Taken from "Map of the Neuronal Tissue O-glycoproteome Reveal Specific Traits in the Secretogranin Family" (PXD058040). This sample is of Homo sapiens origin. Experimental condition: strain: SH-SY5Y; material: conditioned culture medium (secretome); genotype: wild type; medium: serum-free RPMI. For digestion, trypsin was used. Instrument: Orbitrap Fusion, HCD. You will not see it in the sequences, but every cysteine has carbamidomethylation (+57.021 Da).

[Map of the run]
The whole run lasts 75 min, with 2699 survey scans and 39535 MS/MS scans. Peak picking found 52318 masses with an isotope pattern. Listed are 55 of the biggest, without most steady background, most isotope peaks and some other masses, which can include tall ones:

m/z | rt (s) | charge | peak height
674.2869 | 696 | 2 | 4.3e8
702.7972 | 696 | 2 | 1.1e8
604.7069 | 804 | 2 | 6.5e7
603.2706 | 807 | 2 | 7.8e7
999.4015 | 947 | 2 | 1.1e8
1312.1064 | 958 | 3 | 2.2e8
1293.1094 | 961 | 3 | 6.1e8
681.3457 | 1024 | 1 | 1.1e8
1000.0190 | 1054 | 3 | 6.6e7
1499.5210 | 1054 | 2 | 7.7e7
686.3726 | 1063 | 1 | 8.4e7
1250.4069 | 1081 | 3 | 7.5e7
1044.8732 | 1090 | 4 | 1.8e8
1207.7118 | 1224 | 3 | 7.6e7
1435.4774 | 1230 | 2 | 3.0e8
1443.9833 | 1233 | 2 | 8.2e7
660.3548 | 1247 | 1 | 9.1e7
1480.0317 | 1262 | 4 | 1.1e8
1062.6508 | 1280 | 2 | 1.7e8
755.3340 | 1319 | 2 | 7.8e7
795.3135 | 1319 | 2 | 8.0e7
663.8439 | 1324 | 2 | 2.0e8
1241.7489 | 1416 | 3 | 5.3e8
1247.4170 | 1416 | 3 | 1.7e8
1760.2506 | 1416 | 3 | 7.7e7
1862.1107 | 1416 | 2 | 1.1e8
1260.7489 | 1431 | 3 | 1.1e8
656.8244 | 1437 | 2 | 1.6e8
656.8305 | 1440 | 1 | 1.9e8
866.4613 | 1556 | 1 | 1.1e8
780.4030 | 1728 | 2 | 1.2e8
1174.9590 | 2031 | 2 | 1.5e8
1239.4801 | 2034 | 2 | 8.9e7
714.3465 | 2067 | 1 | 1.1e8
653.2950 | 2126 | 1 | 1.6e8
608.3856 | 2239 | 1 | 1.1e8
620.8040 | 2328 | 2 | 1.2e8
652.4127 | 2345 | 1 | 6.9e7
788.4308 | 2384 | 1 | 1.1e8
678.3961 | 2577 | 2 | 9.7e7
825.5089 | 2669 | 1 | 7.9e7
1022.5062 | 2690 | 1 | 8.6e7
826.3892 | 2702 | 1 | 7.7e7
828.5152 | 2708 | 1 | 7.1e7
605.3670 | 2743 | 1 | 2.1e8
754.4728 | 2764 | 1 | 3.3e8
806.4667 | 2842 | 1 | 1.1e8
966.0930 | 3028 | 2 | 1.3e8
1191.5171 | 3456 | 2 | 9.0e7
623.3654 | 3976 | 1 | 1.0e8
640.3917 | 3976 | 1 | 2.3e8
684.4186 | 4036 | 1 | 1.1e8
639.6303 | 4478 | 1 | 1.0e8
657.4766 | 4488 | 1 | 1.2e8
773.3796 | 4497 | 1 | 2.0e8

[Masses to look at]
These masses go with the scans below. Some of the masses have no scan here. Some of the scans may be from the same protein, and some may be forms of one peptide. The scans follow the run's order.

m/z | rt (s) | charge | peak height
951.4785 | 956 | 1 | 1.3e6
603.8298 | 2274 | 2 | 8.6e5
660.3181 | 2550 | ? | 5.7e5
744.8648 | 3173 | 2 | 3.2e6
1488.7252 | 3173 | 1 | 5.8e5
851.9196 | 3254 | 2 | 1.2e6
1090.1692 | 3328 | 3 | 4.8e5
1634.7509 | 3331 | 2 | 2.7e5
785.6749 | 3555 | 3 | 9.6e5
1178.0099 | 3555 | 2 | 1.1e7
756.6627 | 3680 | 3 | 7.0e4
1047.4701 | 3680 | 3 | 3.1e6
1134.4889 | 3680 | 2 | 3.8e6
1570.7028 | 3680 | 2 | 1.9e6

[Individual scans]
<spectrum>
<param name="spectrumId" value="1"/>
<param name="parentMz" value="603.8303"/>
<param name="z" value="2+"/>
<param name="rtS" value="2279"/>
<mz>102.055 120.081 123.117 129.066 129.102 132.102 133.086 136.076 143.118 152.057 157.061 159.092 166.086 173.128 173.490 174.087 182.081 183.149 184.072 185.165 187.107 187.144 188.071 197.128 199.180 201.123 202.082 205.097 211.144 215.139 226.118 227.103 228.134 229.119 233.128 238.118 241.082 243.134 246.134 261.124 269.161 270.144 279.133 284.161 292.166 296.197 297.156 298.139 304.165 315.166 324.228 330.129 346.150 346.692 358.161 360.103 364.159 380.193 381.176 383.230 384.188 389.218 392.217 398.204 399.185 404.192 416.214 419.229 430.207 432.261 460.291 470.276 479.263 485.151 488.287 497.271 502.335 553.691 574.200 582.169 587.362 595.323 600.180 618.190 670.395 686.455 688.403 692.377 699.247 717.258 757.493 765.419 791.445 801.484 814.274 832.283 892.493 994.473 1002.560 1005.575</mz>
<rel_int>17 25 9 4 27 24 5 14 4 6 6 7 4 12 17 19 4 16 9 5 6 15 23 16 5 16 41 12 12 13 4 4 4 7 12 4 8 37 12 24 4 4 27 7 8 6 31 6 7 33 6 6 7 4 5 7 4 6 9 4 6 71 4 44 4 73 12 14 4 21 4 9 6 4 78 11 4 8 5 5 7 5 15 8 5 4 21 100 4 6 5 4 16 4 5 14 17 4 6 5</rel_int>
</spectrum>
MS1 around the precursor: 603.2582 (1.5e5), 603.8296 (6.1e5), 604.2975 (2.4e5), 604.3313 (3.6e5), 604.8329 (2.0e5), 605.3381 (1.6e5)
Putative IDs:
1) NSITVPYKVW	99%
From: Transcriptional activator protein Pur-alpha (PURA, Q00577)
Fragment ions: 692.38 (y5) | 488.29 (internal-VPYK) | 389.22 (internal-PYK) | 398.20 (b4-H2O) | 202.08 (b2) | 315.17 (b3) | 297.16 (b3-H2O) | 432.26 (y3) | 174.09 (a2) | 892.49 (y7) | 791.45 (y6) | 136.08 (immonium Y) | 416.21 (b4) | 205.10 (y1) | 497.27 (b5-H2O) | 184.07 (b2-H2O) | 304.17 (y2) | 159.09 (immonium W) | 1002.56 (b9) | 298.14 (b3-NH3) | 1005.58 (y8) | 595.32 (y4) | 346.69 (y5^2) | 399.19 (b4-NH3)

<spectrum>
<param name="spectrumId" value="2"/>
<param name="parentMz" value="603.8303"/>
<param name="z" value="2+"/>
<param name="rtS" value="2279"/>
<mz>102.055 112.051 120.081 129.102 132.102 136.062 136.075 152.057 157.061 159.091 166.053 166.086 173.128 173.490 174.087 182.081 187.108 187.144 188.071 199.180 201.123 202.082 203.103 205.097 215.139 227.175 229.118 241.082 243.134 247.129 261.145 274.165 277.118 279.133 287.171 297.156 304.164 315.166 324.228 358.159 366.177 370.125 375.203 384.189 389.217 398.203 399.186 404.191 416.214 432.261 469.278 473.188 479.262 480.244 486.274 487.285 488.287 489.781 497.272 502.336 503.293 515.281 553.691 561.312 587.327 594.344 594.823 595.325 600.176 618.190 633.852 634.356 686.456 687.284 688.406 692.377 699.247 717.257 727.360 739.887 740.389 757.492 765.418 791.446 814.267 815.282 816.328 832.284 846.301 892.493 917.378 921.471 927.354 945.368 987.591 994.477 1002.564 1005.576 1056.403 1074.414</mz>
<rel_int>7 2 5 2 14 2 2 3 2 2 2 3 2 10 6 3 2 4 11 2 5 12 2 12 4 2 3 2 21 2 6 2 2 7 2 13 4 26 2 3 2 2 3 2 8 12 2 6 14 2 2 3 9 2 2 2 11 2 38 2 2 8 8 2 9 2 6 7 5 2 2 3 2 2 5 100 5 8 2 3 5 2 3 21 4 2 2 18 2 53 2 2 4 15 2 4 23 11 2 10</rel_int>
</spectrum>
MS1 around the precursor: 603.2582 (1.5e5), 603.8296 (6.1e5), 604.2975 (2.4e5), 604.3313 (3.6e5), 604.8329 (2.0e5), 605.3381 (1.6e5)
Same precursor as scan 1 and at about the same time. Recurring here: that scan's y1, y2, y3, y4, y5, y6, y7 and y8.
Putative IDs:
1) NSITVPYKVW	99%
From: Transcriptional activator protein Pur-alpha (PURA, Q00577)
Fragment ions: 692.38 (y5) | 892.49 (y7) | 497.27 (b5-H2O) | 315.17 (b3) | 1002.56 (b9) | 791.45 (y6) | 416.21 (b4) | 297.16 (b3-H2O) | 205.10 (y1) | 398.20 (b4-H2O) | 202.08 (b2) | 1005.58 (y8) | 488.29 (internal-VPYK) | 389.22 (internal-PYK) | 515.28 (b5) | 595.33 (y4) | 594.82 (p-H2O^2) | 174.09 (a2) | 201.12 (internal-SI) | 215.14 (internal-IT) | 304.16 (y2) | 187.14 (internal-IT-CO) | 503.29 (y8^2) | 432.26 (y3) | 159.09 (immonium W) | 399.19 (b4-NH3) | 136.08 (immonium Y) | 173.13 (internal-SI-CO) | 487.29 (a5) | 287.17 (a3)

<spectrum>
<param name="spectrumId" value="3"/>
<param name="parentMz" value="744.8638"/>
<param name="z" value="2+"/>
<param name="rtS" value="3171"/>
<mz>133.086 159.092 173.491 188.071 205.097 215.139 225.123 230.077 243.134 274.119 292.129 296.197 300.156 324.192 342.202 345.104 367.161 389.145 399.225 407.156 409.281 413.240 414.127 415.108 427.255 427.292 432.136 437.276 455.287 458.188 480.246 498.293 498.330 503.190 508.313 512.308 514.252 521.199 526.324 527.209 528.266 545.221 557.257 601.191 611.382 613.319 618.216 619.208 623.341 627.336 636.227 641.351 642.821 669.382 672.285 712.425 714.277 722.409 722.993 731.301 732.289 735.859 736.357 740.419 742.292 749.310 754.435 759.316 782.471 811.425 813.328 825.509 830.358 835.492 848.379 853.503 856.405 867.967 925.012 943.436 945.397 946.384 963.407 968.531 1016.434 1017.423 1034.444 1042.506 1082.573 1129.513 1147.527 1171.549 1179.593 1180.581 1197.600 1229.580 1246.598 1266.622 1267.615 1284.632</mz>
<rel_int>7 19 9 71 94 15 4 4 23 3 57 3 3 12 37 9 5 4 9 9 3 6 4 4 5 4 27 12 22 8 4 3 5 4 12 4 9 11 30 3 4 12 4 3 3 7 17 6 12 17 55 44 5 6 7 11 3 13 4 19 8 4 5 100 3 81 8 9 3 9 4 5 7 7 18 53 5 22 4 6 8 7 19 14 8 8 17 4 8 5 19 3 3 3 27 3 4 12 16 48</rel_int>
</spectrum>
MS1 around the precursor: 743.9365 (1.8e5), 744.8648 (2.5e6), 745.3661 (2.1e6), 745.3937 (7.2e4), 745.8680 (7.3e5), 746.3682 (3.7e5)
Putative IDs:
1) EIVLADVIDNDSW	99%
From: Bifunctional phosphoribosylaminoimidazole carboxylase/phosphoribosylaminoimidazole succinocarboxamide synthetase (PAICS, P22234)
Fragment ions: 740.42 (b7) | 205.10 (y1) | 749.31 (y6) | 292.13 (y2) | 636.23 (y5) | 853.50 (b8) | 1284.63 (b12) | 641.35 (b6) | 342.20 (b3) | 526.32 (b5) | 432.14 (internal-DNDS) | 1197.60 (b11) | 243.13 (b2) | 455.29 (b4) | 159.09 (immonium W) | 963.41 (y8) | 1147.53 (y10) | 731.30 (y6-H2O) | 848.38 (y7) | 618.22 (y5-H2O) | 1034.44 (y9) | 1267.62 (b12-NH3) | 215.14 (a2) | 968.53 (b9) | 722.41 (b7-H2O) | 623.34 (b6-H2O) | 1266.62 (b12-H2O) | 324.19 (b3-H2O) | 437.28 (b4-H2O) | 508.31 (b5-H2O) | 712.43 (a7) | 521.20 (y4) | 399.23 (internal-VLAD) | 407.16 (y3) | 345.10 (internal-DND) | 458.19 (internal-IDND) | 732.29 (y6-NH3) | 1082.57 (b10) | 945.40 (y8-H2O) | 1016.43 (y9-H2O) | 1017.42 (y9-NH3) | 946.38 (y8-NH3) | 835.49 (b8-H2O) | 1129.51 (y10-H2O) | 498.33 (a5) | 736.36 (p-NH3^2) | 825.51 (a8) | 225.12 (b2-H2O) | 230.08 (internal-DN) | 1246.60 (y11) | 735.86 (p-H2O^2) | 389.15 (y3-H2O) | 427.29 (a4) | 503.19 (y4-H2O) | 1229.58 (y11-NH3) | 1180.58 (b11-NH3) | 300.16 (internal-LAD) | 274.12 (y2-H2O) | 1179.59 (b11-H2O)

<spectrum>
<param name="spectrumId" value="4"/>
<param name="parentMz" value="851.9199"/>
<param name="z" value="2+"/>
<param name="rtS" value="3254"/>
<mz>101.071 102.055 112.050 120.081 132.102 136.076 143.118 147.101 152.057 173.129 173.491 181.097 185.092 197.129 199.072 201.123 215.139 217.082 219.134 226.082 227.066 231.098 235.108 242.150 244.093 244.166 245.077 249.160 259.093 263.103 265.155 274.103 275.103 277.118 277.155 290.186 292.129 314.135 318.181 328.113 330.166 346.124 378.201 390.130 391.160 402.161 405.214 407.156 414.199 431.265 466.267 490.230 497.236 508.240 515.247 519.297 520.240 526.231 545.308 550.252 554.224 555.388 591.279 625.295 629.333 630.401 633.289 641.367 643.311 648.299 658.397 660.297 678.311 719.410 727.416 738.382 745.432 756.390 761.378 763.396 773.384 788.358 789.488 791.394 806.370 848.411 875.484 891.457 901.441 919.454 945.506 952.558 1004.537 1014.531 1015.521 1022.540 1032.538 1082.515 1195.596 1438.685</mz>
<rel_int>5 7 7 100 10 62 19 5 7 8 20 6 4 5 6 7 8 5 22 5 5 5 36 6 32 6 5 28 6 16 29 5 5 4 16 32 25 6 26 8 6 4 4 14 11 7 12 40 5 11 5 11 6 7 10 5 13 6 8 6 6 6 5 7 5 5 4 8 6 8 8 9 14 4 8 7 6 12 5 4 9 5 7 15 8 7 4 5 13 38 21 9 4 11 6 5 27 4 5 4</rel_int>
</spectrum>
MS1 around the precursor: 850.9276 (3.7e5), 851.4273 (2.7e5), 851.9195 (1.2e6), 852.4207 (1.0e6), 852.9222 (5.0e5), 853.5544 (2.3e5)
Putative IDs:
1) YITGDQLGALYQDFV	99%
From: Gamma-enolase (ENO2, P09104)
Fragment ions: 120.08 (immonium F) | 136.08 (immonium Y) | 407.16 (internal-YQD) | 919.45 (b9) | 265.16 (y2) | 249.16 (a2) | 1032.54 (b10) | 277.16 (b2) | 791.39 (b7) | 678.31 (b6) | 901.44 (b9-H2O) | 520.24 (internal-LYQD) | 405.21 (internal-LYQ) | 490.23 (y4-H2O) | 1014.53 (b10-H2O) | 391.16 (internal-QDF) | 660.30 (b6-H2O) | 773.38 (b7-H2O) | 402.16 (internal-TGDQ) | 508.24 (y4) | 848.41 (b8) | 550.25 (b5) | 242.15 (internal-LGA) | 554.22 (internal-YQDF) | 1015.52 (b10-NH3) | 274.10 (internal-TGD) | 891.46 (a9) | 101.07 (immonium Q) | 1195.60 (b11) | 414.20 (internal-GDQL) | 1004.54 (a10) | 378.20 (b3) | 763.40 (a7) | 1438.69 (b13)

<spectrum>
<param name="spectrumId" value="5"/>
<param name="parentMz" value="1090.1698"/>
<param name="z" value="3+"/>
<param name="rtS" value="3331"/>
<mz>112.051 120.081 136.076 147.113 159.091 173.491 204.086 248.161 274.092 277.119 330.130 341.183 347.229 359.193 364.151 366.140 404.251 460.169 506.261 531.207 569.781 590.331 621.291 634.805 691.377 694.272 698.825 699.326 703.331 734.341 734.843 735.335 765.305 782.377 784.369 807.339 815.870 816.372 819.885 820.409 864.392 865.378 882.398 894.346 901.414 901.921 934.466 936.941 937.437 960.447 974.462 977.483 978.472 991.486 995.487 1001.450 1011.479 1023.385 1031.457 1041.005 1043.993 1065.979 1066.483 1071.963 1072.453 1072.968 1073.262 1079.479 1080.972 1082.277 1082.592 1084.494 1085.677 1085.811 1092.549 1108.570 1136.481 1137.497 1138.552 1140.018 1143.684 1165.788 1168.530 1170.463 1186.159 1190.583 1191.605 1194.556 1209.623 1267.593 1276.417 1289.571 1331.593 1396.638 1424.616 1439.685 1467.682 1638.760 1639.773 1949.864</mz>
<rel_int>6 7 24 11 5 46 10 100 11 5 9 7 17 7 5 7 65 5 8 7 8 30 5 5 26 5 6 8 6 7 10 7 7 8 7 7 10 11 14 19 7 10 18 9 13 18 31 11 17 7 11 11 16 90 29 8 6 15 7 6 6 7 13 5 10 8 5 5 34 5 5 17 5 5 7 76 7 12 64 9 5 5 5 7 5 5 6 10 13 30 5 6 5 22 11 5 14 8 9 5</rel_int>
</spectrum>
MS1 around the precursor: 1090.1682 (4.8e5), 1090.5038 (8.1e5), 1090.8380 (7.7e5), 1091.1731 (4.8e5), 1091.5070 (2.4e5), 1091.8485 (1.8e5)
Putative IDs:
1) SGTIFDNFLITNDEAYAEEFGNETWGVTK	99%
From: Calreticulin (CALR, P27797)
Fragment ions: 248.16 (y2) | 991.49 (y9) | 1108.57 (b10) | 404.25 (y4) | 1138.55 (y10) | 1080.97 (y19^2) | 934.47 (y8) | 590.33 (y5) | 1267.59 (y11) | 995.49 (b9) | 691.38 (y6) | 136.08 (immonium Y) | 1396.64 (y12) | 882.40 (b8) | 1084.49 (p-NH3^3) | 347.23 (y3) | 1467.68 (y13) | 1209.62 (b11) | 147.11 (y1) | 977.48 (b9-H2O) | 816.37 (y14^2+i) | 974.46 (y9-NH3) | 865.38 (b8-NH3) | 1072.45 (y19-NH3^2) | 734.84 (y13^2+i) | 815.87 (y14^2) | 330.13 (internal-AEE) | 1639.77 (b15+i) | 699.33 (y12^2+i) | 506.26 (b5) | 1638.76 (b15) | 569.78 (y10^2) | 359.19 (b4) | 341.18 (b4-H2O) | 864.39 (b8-H2O) | 734.34 (y13^2) | 735.34 (b7) | 120.08 (immonium F) | 698.83 (y12^2) | 1191.61 (b11-H2O) | 277.12 (internal-EF) | 1071.96 (y19-H2O^2) | 364.15 (internal-EAY) | 460.17 (internal-TNDE) | 621.29 (b6) | 159.09 (immonium W)

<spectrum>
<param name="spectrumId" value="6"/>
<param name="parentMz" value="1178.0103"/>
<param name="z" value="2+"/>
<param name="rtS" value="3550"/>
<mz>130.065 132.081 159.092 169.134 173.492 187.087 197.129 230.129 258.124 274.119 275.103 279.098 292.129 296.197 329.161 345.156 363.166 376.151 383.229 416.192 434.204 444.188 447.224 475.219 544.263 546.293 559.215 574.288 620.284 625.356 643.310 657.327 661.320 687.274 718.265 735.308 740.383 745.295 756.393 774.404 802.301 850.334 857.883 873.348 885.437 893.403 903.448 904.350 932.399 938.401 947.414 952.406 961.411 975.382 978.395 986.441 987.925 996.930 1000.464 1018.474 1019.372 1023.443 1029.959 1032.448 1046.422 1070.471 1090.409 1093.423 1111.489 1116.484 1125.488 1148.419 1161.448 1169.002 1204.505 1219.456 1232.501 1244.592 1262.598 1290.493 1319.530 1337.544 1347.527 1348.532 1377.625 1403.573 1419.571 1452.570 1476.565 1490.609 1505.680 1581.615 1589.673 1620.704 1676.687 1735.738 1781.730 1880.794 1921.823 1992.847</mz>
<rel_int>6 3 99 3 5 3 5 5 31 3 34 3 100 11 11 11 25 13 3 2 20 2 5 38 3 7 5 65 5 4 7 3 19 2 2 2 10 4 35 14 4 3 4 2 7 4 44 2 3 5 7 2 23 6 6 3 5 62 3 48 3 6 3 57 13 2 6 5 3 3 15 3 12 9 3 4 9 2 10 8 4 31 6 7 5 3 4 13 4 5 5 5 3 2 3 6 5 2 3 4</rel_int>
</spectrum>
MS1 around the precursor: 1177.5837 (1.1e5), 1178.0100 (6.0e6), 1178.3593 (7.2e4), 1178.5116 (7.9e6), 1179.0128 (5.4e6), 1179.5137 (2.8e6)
Putative IDs:
1) DYPVVSIEDPFDQDDWAAWS	99%
From: Gamma-enolase (ENO2, P09104)
Fragment ions: 292.13 (y2) | 159.09 (immonium W) | 574.29 (b5) | 1018.47 (b9) | 903.45 (b8) | 475.22 (b4) | 756.39 (b7-H2O) | 258.12 (internal-WA) | 1337.54 (y11) | 363.17 (y3) | 434.20 (y4) | 661.32 (b6) | 774.40 (b7) | 376.15 (b3) | 1452.57 (y12) | 329.16 (internal-WAA) | 345.16 (y3-H2O) | 296.20 (internal-PVV) | 1262.60 (b11) | 1169.00 (p-H2O^2) | 885.44 (b8-H2O) | 643.31 (b6-H2O) | 546.29 (a5) | 978.40 (y8) | 1735.74 (b15) | 1093.42 (y9) | 1377.63 (b12) | 620.28 (y5) | 1581.62 (y13) | 447.22 (a4) | 1505.68 (b13) | 197.13 (internal-PV) | 230.13 (internal-WA-CO) | 1781.73 (y15) | 1992.85 (b17) | 625.36 (internal-PVVSIE) | 1319.53 (y11-H2O) | 169.13 (internal-PV-CO) | 850.33 (y7) | 279.10 (b2) | 1921.82 (b16) | 274.12 (y2-H2O) | 1000.46 (b9-H2O) | 1676.69 (y14-H2O) | 383.23 (internal-PVVS) | 718.27 (internal-PFDQDD) | 735.31 (y6) | 416.19 (y4-H2O) | 444.19 (internal-DWAA) | 1880.79 (y16) | 1244.59 (b11-H2O) | 1620.70 (b14)

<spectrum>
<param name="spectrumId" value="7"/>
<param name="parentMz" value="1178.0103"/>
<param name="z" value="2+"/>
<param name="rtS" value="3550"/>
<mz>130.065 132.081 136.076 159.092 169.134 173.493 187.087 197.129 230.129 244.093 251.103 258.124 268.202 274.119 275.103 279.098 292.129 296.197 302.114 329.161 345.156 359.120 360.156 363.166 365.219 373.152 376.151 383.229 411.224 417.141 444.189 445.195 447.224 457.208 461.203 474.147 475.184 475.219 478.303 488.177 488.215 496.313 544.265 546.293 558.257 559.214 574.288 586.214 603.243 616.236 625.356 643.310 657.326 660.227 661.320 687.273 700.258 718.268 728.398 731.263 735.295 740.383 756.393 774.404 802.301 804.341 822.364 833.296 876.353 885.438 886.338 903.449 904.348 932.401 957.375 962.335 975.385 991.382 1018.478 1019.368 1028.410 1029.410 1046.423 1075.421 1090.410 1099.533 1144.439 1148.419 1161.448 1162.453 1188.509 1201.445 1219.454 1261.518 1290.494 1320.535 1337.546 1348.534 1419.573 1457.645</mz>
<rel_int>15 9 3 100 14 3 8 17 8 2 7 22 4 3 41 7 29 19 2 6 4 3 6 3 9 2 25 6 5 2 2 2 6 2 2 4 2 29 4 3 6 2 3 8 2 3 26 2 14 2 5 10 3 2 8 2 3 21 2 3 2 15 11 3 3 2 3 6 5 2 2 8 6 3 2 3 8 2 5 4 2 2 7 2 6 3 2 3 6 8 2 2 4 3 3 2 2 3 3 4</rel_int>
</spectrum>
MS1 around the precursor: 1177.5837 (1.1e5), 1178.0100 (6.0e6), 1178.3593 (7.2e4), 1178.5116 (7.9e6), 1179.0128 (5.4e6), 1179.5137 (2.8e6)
The same precursor as scan 6 and at about the same time. The peaks in common include that scan's b5, b6, b7, b8, b9, y2, y3 and y11.
Putative IDs:
1) DYPVVSIEDPFDQDDWAAWS	99%
From: Gamma-enolase (ENO2, P09104)
Fragment ions: 159.09 (immonium W) | 292.13 (y2) | 475.22 (b4) | 574.29 (b5) | 376.15 (b3) | 718.27 (internal-PFDQDD) | 296.20 (internal-PVV) | 603.24 (internal-PFDQD) | 756.39 (b7-H2O) | 643.31 (b6-H2O) | 661.32 (b6) | 546.29 (a5) | 903.45 (b8) | 279.10 (b2) | 251.10 (a2) | 360.16 (internal-DPF) | 447.22 (a4) | 488.22 (internal-PFDQ) | 383.23 (internal-PVVS) | 329.16 (internal-WAA) | 1018.48 (b9) | 625.36 (internal-PVVSIE) | 345.16 (y3-H2O) | 474.15 (internal-DQDD) | 363.17 (y3) | 359.12 (internal-DQD) | 274.12 (y2-H2O) | 488.18 (internal-DDWA) | 136.08 (immonium Y) | 774.40 (b7) | 445.20 (internal-SIED) | 417.14 (internal-DDW) | 373.15 (internal-DWA) | 444.19 (internal-DWAA) | 475.18 (internal-DPFD) | 457.21 (b4-H2O) | 1075.42 (y9-H2O) | 1337.55 (y11) | 885.44 (b8-H2O) | 496.31 (internal-PVVSI)

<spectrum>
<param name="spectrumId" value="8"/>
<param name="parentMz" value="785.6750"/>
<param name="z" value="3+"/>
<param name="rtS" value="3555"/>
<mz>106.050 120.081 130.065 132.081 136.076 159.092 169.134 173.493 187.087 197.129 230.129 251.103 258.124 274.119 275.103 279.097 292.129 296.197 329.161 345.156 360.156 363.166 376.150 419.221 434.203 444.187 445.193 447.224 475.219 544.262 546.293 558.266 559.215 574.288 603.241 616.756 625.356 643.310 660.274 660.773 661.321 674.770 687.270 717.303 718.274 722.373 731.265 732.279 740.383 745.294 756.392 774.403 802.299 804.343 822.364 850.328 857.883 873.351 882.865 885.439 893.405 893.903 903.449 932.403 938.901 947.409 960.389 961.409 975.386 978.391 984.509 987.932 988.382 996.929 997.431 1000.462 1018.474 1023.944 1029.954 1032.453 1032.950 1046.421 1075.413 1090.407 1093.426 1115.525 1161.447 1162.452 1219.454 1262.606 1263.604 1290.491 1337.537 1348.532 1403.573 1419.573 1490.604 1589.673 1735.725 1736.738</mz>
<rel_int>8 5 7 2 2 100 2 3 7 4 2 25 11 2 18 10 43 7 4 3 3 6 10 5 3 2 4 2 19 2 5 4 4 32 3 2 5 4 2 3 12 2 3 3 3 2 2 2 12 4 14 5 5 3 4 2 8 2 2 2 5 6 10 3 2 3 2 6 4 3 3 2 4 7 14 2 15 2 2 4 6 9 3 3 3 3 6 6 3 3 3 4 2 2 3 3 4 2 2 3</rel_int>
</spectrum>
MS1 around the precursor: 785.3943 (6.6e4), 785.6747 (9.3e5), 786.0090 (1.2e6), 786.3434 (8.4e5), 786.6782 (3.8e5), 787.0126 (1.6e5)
Same neutral mass as scan 6, at another charge and at about the same time. The peaks in common include scan 6's b9, b15, y2, y3, y4, y8, y9 and y11.
Putative IDs:
1) DYPVVSIEDPFDQDDWAAWS	99%
From: Gamma-enolase (ENO2, P09104)
Fragment ions: 159.09 (immonium W) | 292.13 (y2) | 574.29 (b5) | 251.10 (a2) | 475.22 (b4) | 1018.47 (b9) | 756.39 (b7-H2O) | 661.32 (b6) | 258.12 (internal-WA) | 376.15 (b3) | 903.45 (b8) | 279.10 (b2) | 106.05 (y1) | 296.20 (internal-PVV) | 363.17 (y3) | 774.40 (b7) | 120.08 (immonium F) | 546.29 (a5) | 625.36 (internal-PVVSIE) | 329.16 (internal-WAA) | 643.31 (b6-H2O) | 197.13 (internal-PV) | 445.19 (internal-SIED) | 360.16 (internal-DPF) | 978.39 (y8) | 1115.53 (b10) | 1736.74 (b15+i) | 434.20 (y4) | 1093.43 (y9) | 603.24 (internal-PFDQD) | 717.30 (y6-H2O) | 1075.41 (y9-H2O) | 345.16 (y3-H2O) | 447.22 (a4) | 169.13 (internal-PV-CO) | 274.12 (y2-H2O) | 230.13 (internal-WA-CO) | 960.39 (y8-H2O) | 1000.46 (b9-H2O) | 885.44 (b8-H2O) | 1735.73 (b15) | 444.19 (internal-DWAA) | 1337.54 (y11) | 136.08 (immonium Y)

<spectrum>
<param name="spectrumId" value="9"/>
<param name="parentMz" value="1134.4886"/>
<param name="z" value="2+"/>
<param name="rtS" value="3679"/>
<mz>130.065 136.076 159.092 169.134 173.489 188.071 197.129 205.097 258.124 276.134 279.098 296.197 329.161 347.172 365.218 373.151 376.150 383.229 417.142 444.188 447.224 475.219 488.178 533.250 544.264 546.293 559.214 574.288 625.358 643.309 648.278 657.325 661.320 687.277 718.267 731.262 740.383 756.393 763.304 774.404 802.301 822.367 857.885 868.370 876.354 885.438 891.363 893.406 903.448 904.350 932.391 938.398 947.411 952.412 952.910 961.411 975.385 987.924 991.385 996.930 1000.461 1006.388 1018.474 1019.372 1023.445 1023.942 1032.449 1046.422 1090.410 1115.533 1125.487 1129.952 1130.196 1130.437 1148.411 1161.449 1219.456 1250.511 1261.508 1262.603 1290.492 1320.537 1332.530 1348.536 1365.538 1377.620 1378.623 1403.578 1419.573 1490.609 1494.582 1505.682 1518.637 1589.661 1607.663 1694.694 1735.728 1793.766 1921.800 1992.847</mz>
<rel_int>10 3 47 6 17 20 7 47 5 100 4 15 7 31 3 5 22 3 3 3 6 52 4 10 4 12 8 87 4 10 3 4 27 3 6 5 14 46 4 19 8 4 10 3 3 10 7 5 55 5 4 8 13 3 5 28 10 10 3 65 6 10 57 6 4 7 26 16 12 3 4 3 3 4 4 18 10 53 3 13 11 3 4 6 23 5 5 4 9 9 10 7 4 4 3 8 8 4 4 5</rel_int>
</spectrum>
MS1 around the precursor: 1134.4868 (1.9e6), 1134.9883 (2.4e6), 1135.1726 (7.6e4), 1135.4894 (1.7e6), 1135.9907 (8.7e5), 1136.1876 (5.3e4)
Compared with scan 8, this peptide measures about 87.04 Da lighter. The peaks in common include scan 8's b4, b5, b6, b7, b8, b9, b10 and b15. Moved by the same mass: that scan's y4 to 347.17 (y3 here), y8 to 891.36 (y7 here), y9 to 1006.39 (y8 here), y11 to 1250.51 (y10 here).
Putative IDs:
1) DYPVVSIEDPFDQDDWAAW	99%
From: Gamma-enolase (ENO2, P09104)
Fragment ions: 276.13 (y2) | 574.29 (b5) | 1018.47 (b9) | 903.45 (b8) | 1250.51 (y10) | 475.22 (b4) | 159.09 (immonium W) | 205.10 (y1) | 756.39 (b7-H2O) | 347.17 (y3) | 661.32 (b6) | 1365.54 (y11) | 376.15 (b3) | 774.40 (b7) | 296.20 (internal-PVV) | 1262.60 (b11) | 546.29 (a5) | 1494.58 (y12) | 885.44 (b8-H2O) | 643.31 (b6-H2O) | 533.25 (y4) | 1006.39 (y8) | 1735.73 (b15) | 1694.69 (y14) | 329.16 (y3-H2O) | 197.13 (internal-PV) | 891.36 (y7) | 1505.68 (b13) | 447.22 (a4) | 169.13 (internal-PV-CO) | 718.27 (internal-PFDQDD) | 1000.46 (b9-H2O) | 258.12 (y2-H2O) | 1378.62 (b12+i) | 1377.62 (b12) | 373.15 (internal-DWA) | 1992.85 (b17) | 1125.49 (p-H2O^2) | 625.36 (internal-PVVSIE) | 1793.77 (y15) | 488.18 (internal-DDWA) | 1921.80 (b16) | 279.10 (b2) | 763.30 (y6) | 1589.66 (y13-H2O) | 1607.66 (y13) | 444.19 (internal-DWAA) | 1115.53 (b10) | 648.28 (y5) | 136.08 (immonium Y) | 417.14 (internal-DDW) | 383.23 (internal-PVVS)

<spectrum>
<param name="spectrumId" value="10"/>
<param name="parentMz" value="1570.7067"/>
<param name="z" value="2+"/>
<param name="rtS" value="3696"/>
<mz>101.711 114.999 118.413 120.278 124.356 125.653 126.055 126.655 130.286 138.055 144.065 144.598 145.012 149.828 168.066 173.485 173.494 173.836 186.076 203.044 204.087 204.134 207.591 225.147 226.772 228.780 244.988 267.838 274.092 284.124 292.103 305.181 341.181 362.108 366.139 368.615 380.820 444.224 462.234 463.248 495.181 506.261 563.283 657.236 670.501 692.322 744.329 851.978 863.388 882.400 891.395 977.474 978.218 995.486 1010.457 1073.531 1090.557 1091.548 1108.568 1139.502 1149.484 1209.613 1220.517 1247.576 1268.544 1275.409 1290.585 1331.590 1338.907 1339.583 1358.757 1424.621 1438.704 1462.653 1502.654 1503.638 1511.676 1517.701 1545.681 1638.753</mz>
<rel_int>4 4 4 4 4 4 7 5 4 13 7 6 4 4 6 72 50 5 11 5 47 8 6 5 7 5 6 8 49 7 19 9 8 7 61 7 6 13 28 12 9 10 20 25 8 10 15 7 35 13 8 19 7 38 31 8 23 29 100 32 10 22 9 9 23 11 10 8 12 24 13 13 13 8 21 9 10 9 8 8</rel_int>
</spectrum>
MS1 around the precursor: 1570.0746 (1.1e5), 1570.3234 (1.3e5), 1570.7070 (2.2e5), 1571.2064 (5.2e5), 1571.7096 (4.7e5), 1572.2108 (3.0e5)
Compared with scan 5, this peptide measures about 128.09 Da lighter. The peaks in common include scan 5's b5, b8, b9, b10, b11 and b15. Shifted by that mass: scan 5's y5 to 462.23 (y4 here), y6 to 563.28 (y5 here), y9 to 863.39 (y8 here), y10 to 1010.46 (y9 here), y11 to 1139.50 (y10 here).
Putative IDs:
1) SGTIFDNFLITNDEAYAEEFGNETWGVT	99%
From: Calreticulin (CALR, P27797)
Fragment ions: 1108.57 (b10) | 995.49 (b9) | 863.39 (y8) | 1139.50 (y10) | 1010.46 (y9) | 1091.55 (b10-NH3) | 462.23 (y4) | 1339.58 (y12) | 1268.54 (y11) | 1090.56 (b10-H2O) | 1209.61 (b11) | 1502.65 (y13) | 563.28 (y5) | 977.47 (b9-H2O) | 444.22 (y4-H2O) | 882.40 (b8) | 692.32 (y6) | 506.26 (b5) | 1638.75 (b15) | 341.18 (b4-H2O)

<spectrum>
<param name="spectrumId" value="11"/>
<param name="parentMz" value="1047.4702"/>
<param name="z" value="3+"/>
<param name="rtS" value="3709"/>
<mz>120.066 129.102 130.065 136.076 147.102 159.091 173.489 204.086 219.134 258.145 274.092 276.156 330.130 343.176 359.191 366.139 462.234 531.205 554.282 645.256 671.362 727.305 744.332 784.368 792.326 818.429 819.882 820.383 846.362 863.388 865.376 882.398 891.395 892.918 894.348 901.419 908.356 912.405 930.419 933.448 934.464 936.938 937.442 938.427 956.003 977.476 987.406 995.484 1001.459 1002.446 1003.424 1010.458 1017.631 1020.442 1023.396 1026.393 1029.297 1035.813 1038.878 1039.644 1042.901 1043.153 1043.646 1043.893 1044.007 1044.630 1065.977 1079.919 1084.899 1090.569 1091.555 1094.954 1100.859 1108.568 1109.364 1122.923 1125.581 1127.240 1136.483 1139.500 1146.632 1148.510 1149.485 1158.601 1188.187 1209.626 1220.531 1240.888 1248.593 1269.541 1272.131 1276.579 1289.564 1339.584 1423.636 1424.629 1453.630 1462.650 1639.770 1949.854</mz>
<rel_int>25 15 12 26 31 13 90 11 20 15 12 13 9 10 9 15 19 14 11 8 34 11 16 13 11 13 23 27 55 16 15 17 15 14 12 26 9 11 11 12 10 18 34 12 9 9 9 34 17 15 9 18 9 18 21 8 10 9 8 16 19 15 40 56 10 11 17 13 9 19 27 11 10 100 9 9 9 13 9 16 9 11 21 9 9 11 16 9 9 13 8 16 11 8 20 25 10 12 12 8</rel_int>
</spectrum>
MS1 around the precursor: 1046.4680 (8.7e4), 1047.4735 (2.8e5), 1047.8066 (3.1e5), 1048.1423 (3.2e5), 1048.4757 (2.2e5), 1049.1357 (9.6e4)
Same neutral mass as scan 10, at another charge and at about the same time. The peaks in common include scan 10's b9, b10, b11, y4, y8, y9, y10 and y12.
Putative IDs:
1) SGTIFDNFLITNDEAYAEEFGNETWGVT	90%
From: Calreticulin (CALR, P27797)
Fragment ions: 1108.57 (b10) | 846.36 (y8-NH3) | 995.48 (b9) | 136.08 (immonium Y) | 120.07 (y1) | 219.13 (y2) | 462.23 (y4) | 1010.46 (y9) | 882.40 (b8) | 1139.50 (y10) | 863.39 (y8) | 258.15 (y3-H2O) | 865.38 (b8-NH3) | 276.16 (y3) | 159.09 (immonium W) | 1209.63 (b11) | 343.18 (internal-WGV) | 977.48 (b9-H2O) | 330.13 (internal-AEE) | 359.19 (b4) | 1339.58 (y12)

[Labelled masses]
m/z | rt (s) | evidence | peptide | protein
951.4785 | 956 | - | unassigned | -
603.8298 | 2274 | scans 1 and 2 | NSITVPYKVW | PURA
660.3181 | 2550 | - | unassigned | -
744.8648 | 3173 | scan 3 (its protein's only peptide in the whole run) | EIVLADVIDNDSW | PAICS (rests on one peptide)
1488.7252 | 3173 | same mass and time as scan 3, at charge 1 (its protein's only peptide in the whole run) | EIVLADVIDNDSW | PAICS (rests on one peptide)
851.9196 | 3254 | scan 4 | YITGDQLGALYQDFV | ENO2
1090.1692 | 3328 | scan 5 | SGTIFDNFLITNDEAYAEEFGNETWGVTK | CALR
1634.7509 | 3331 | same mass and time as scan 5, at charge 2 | SGTIFDNFLITNDEAYAEEFGNETWGVTK | CALR
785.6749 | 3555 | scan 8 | DYPVVSIEDPFDQDDWAAWS | ENO2
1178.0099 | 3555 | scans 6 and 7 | DYPVVSIEDPFDQDDWAAWS | ENO2
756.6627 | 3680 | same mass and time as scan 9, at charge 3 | DYPVVSIEDPFDQDDWAAW | ENO2
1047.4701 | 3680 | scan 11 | SGTIFDNFLITNDEAYAEEFGNETWGVT | CALR
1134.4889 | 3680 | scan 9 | DYPVVSIEDPFDQDDWAAW | ENO2
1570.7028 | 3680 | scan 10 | SGTIFDNFLITNDEAYAEEFGNETWGVT | CALR

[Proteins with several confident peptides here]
- Scans 4, 6, 7, 8 and 9: 3 peptides of Gamma-enolase (ENO2, P09104). These scans cover residues 270-284 and 286-305 of its 434 residues.
- Scans 5, 10 and 11: 2 peptides of Calreticulin (CALR, P27797). These scans cover residues 323-351 of its 417 residues.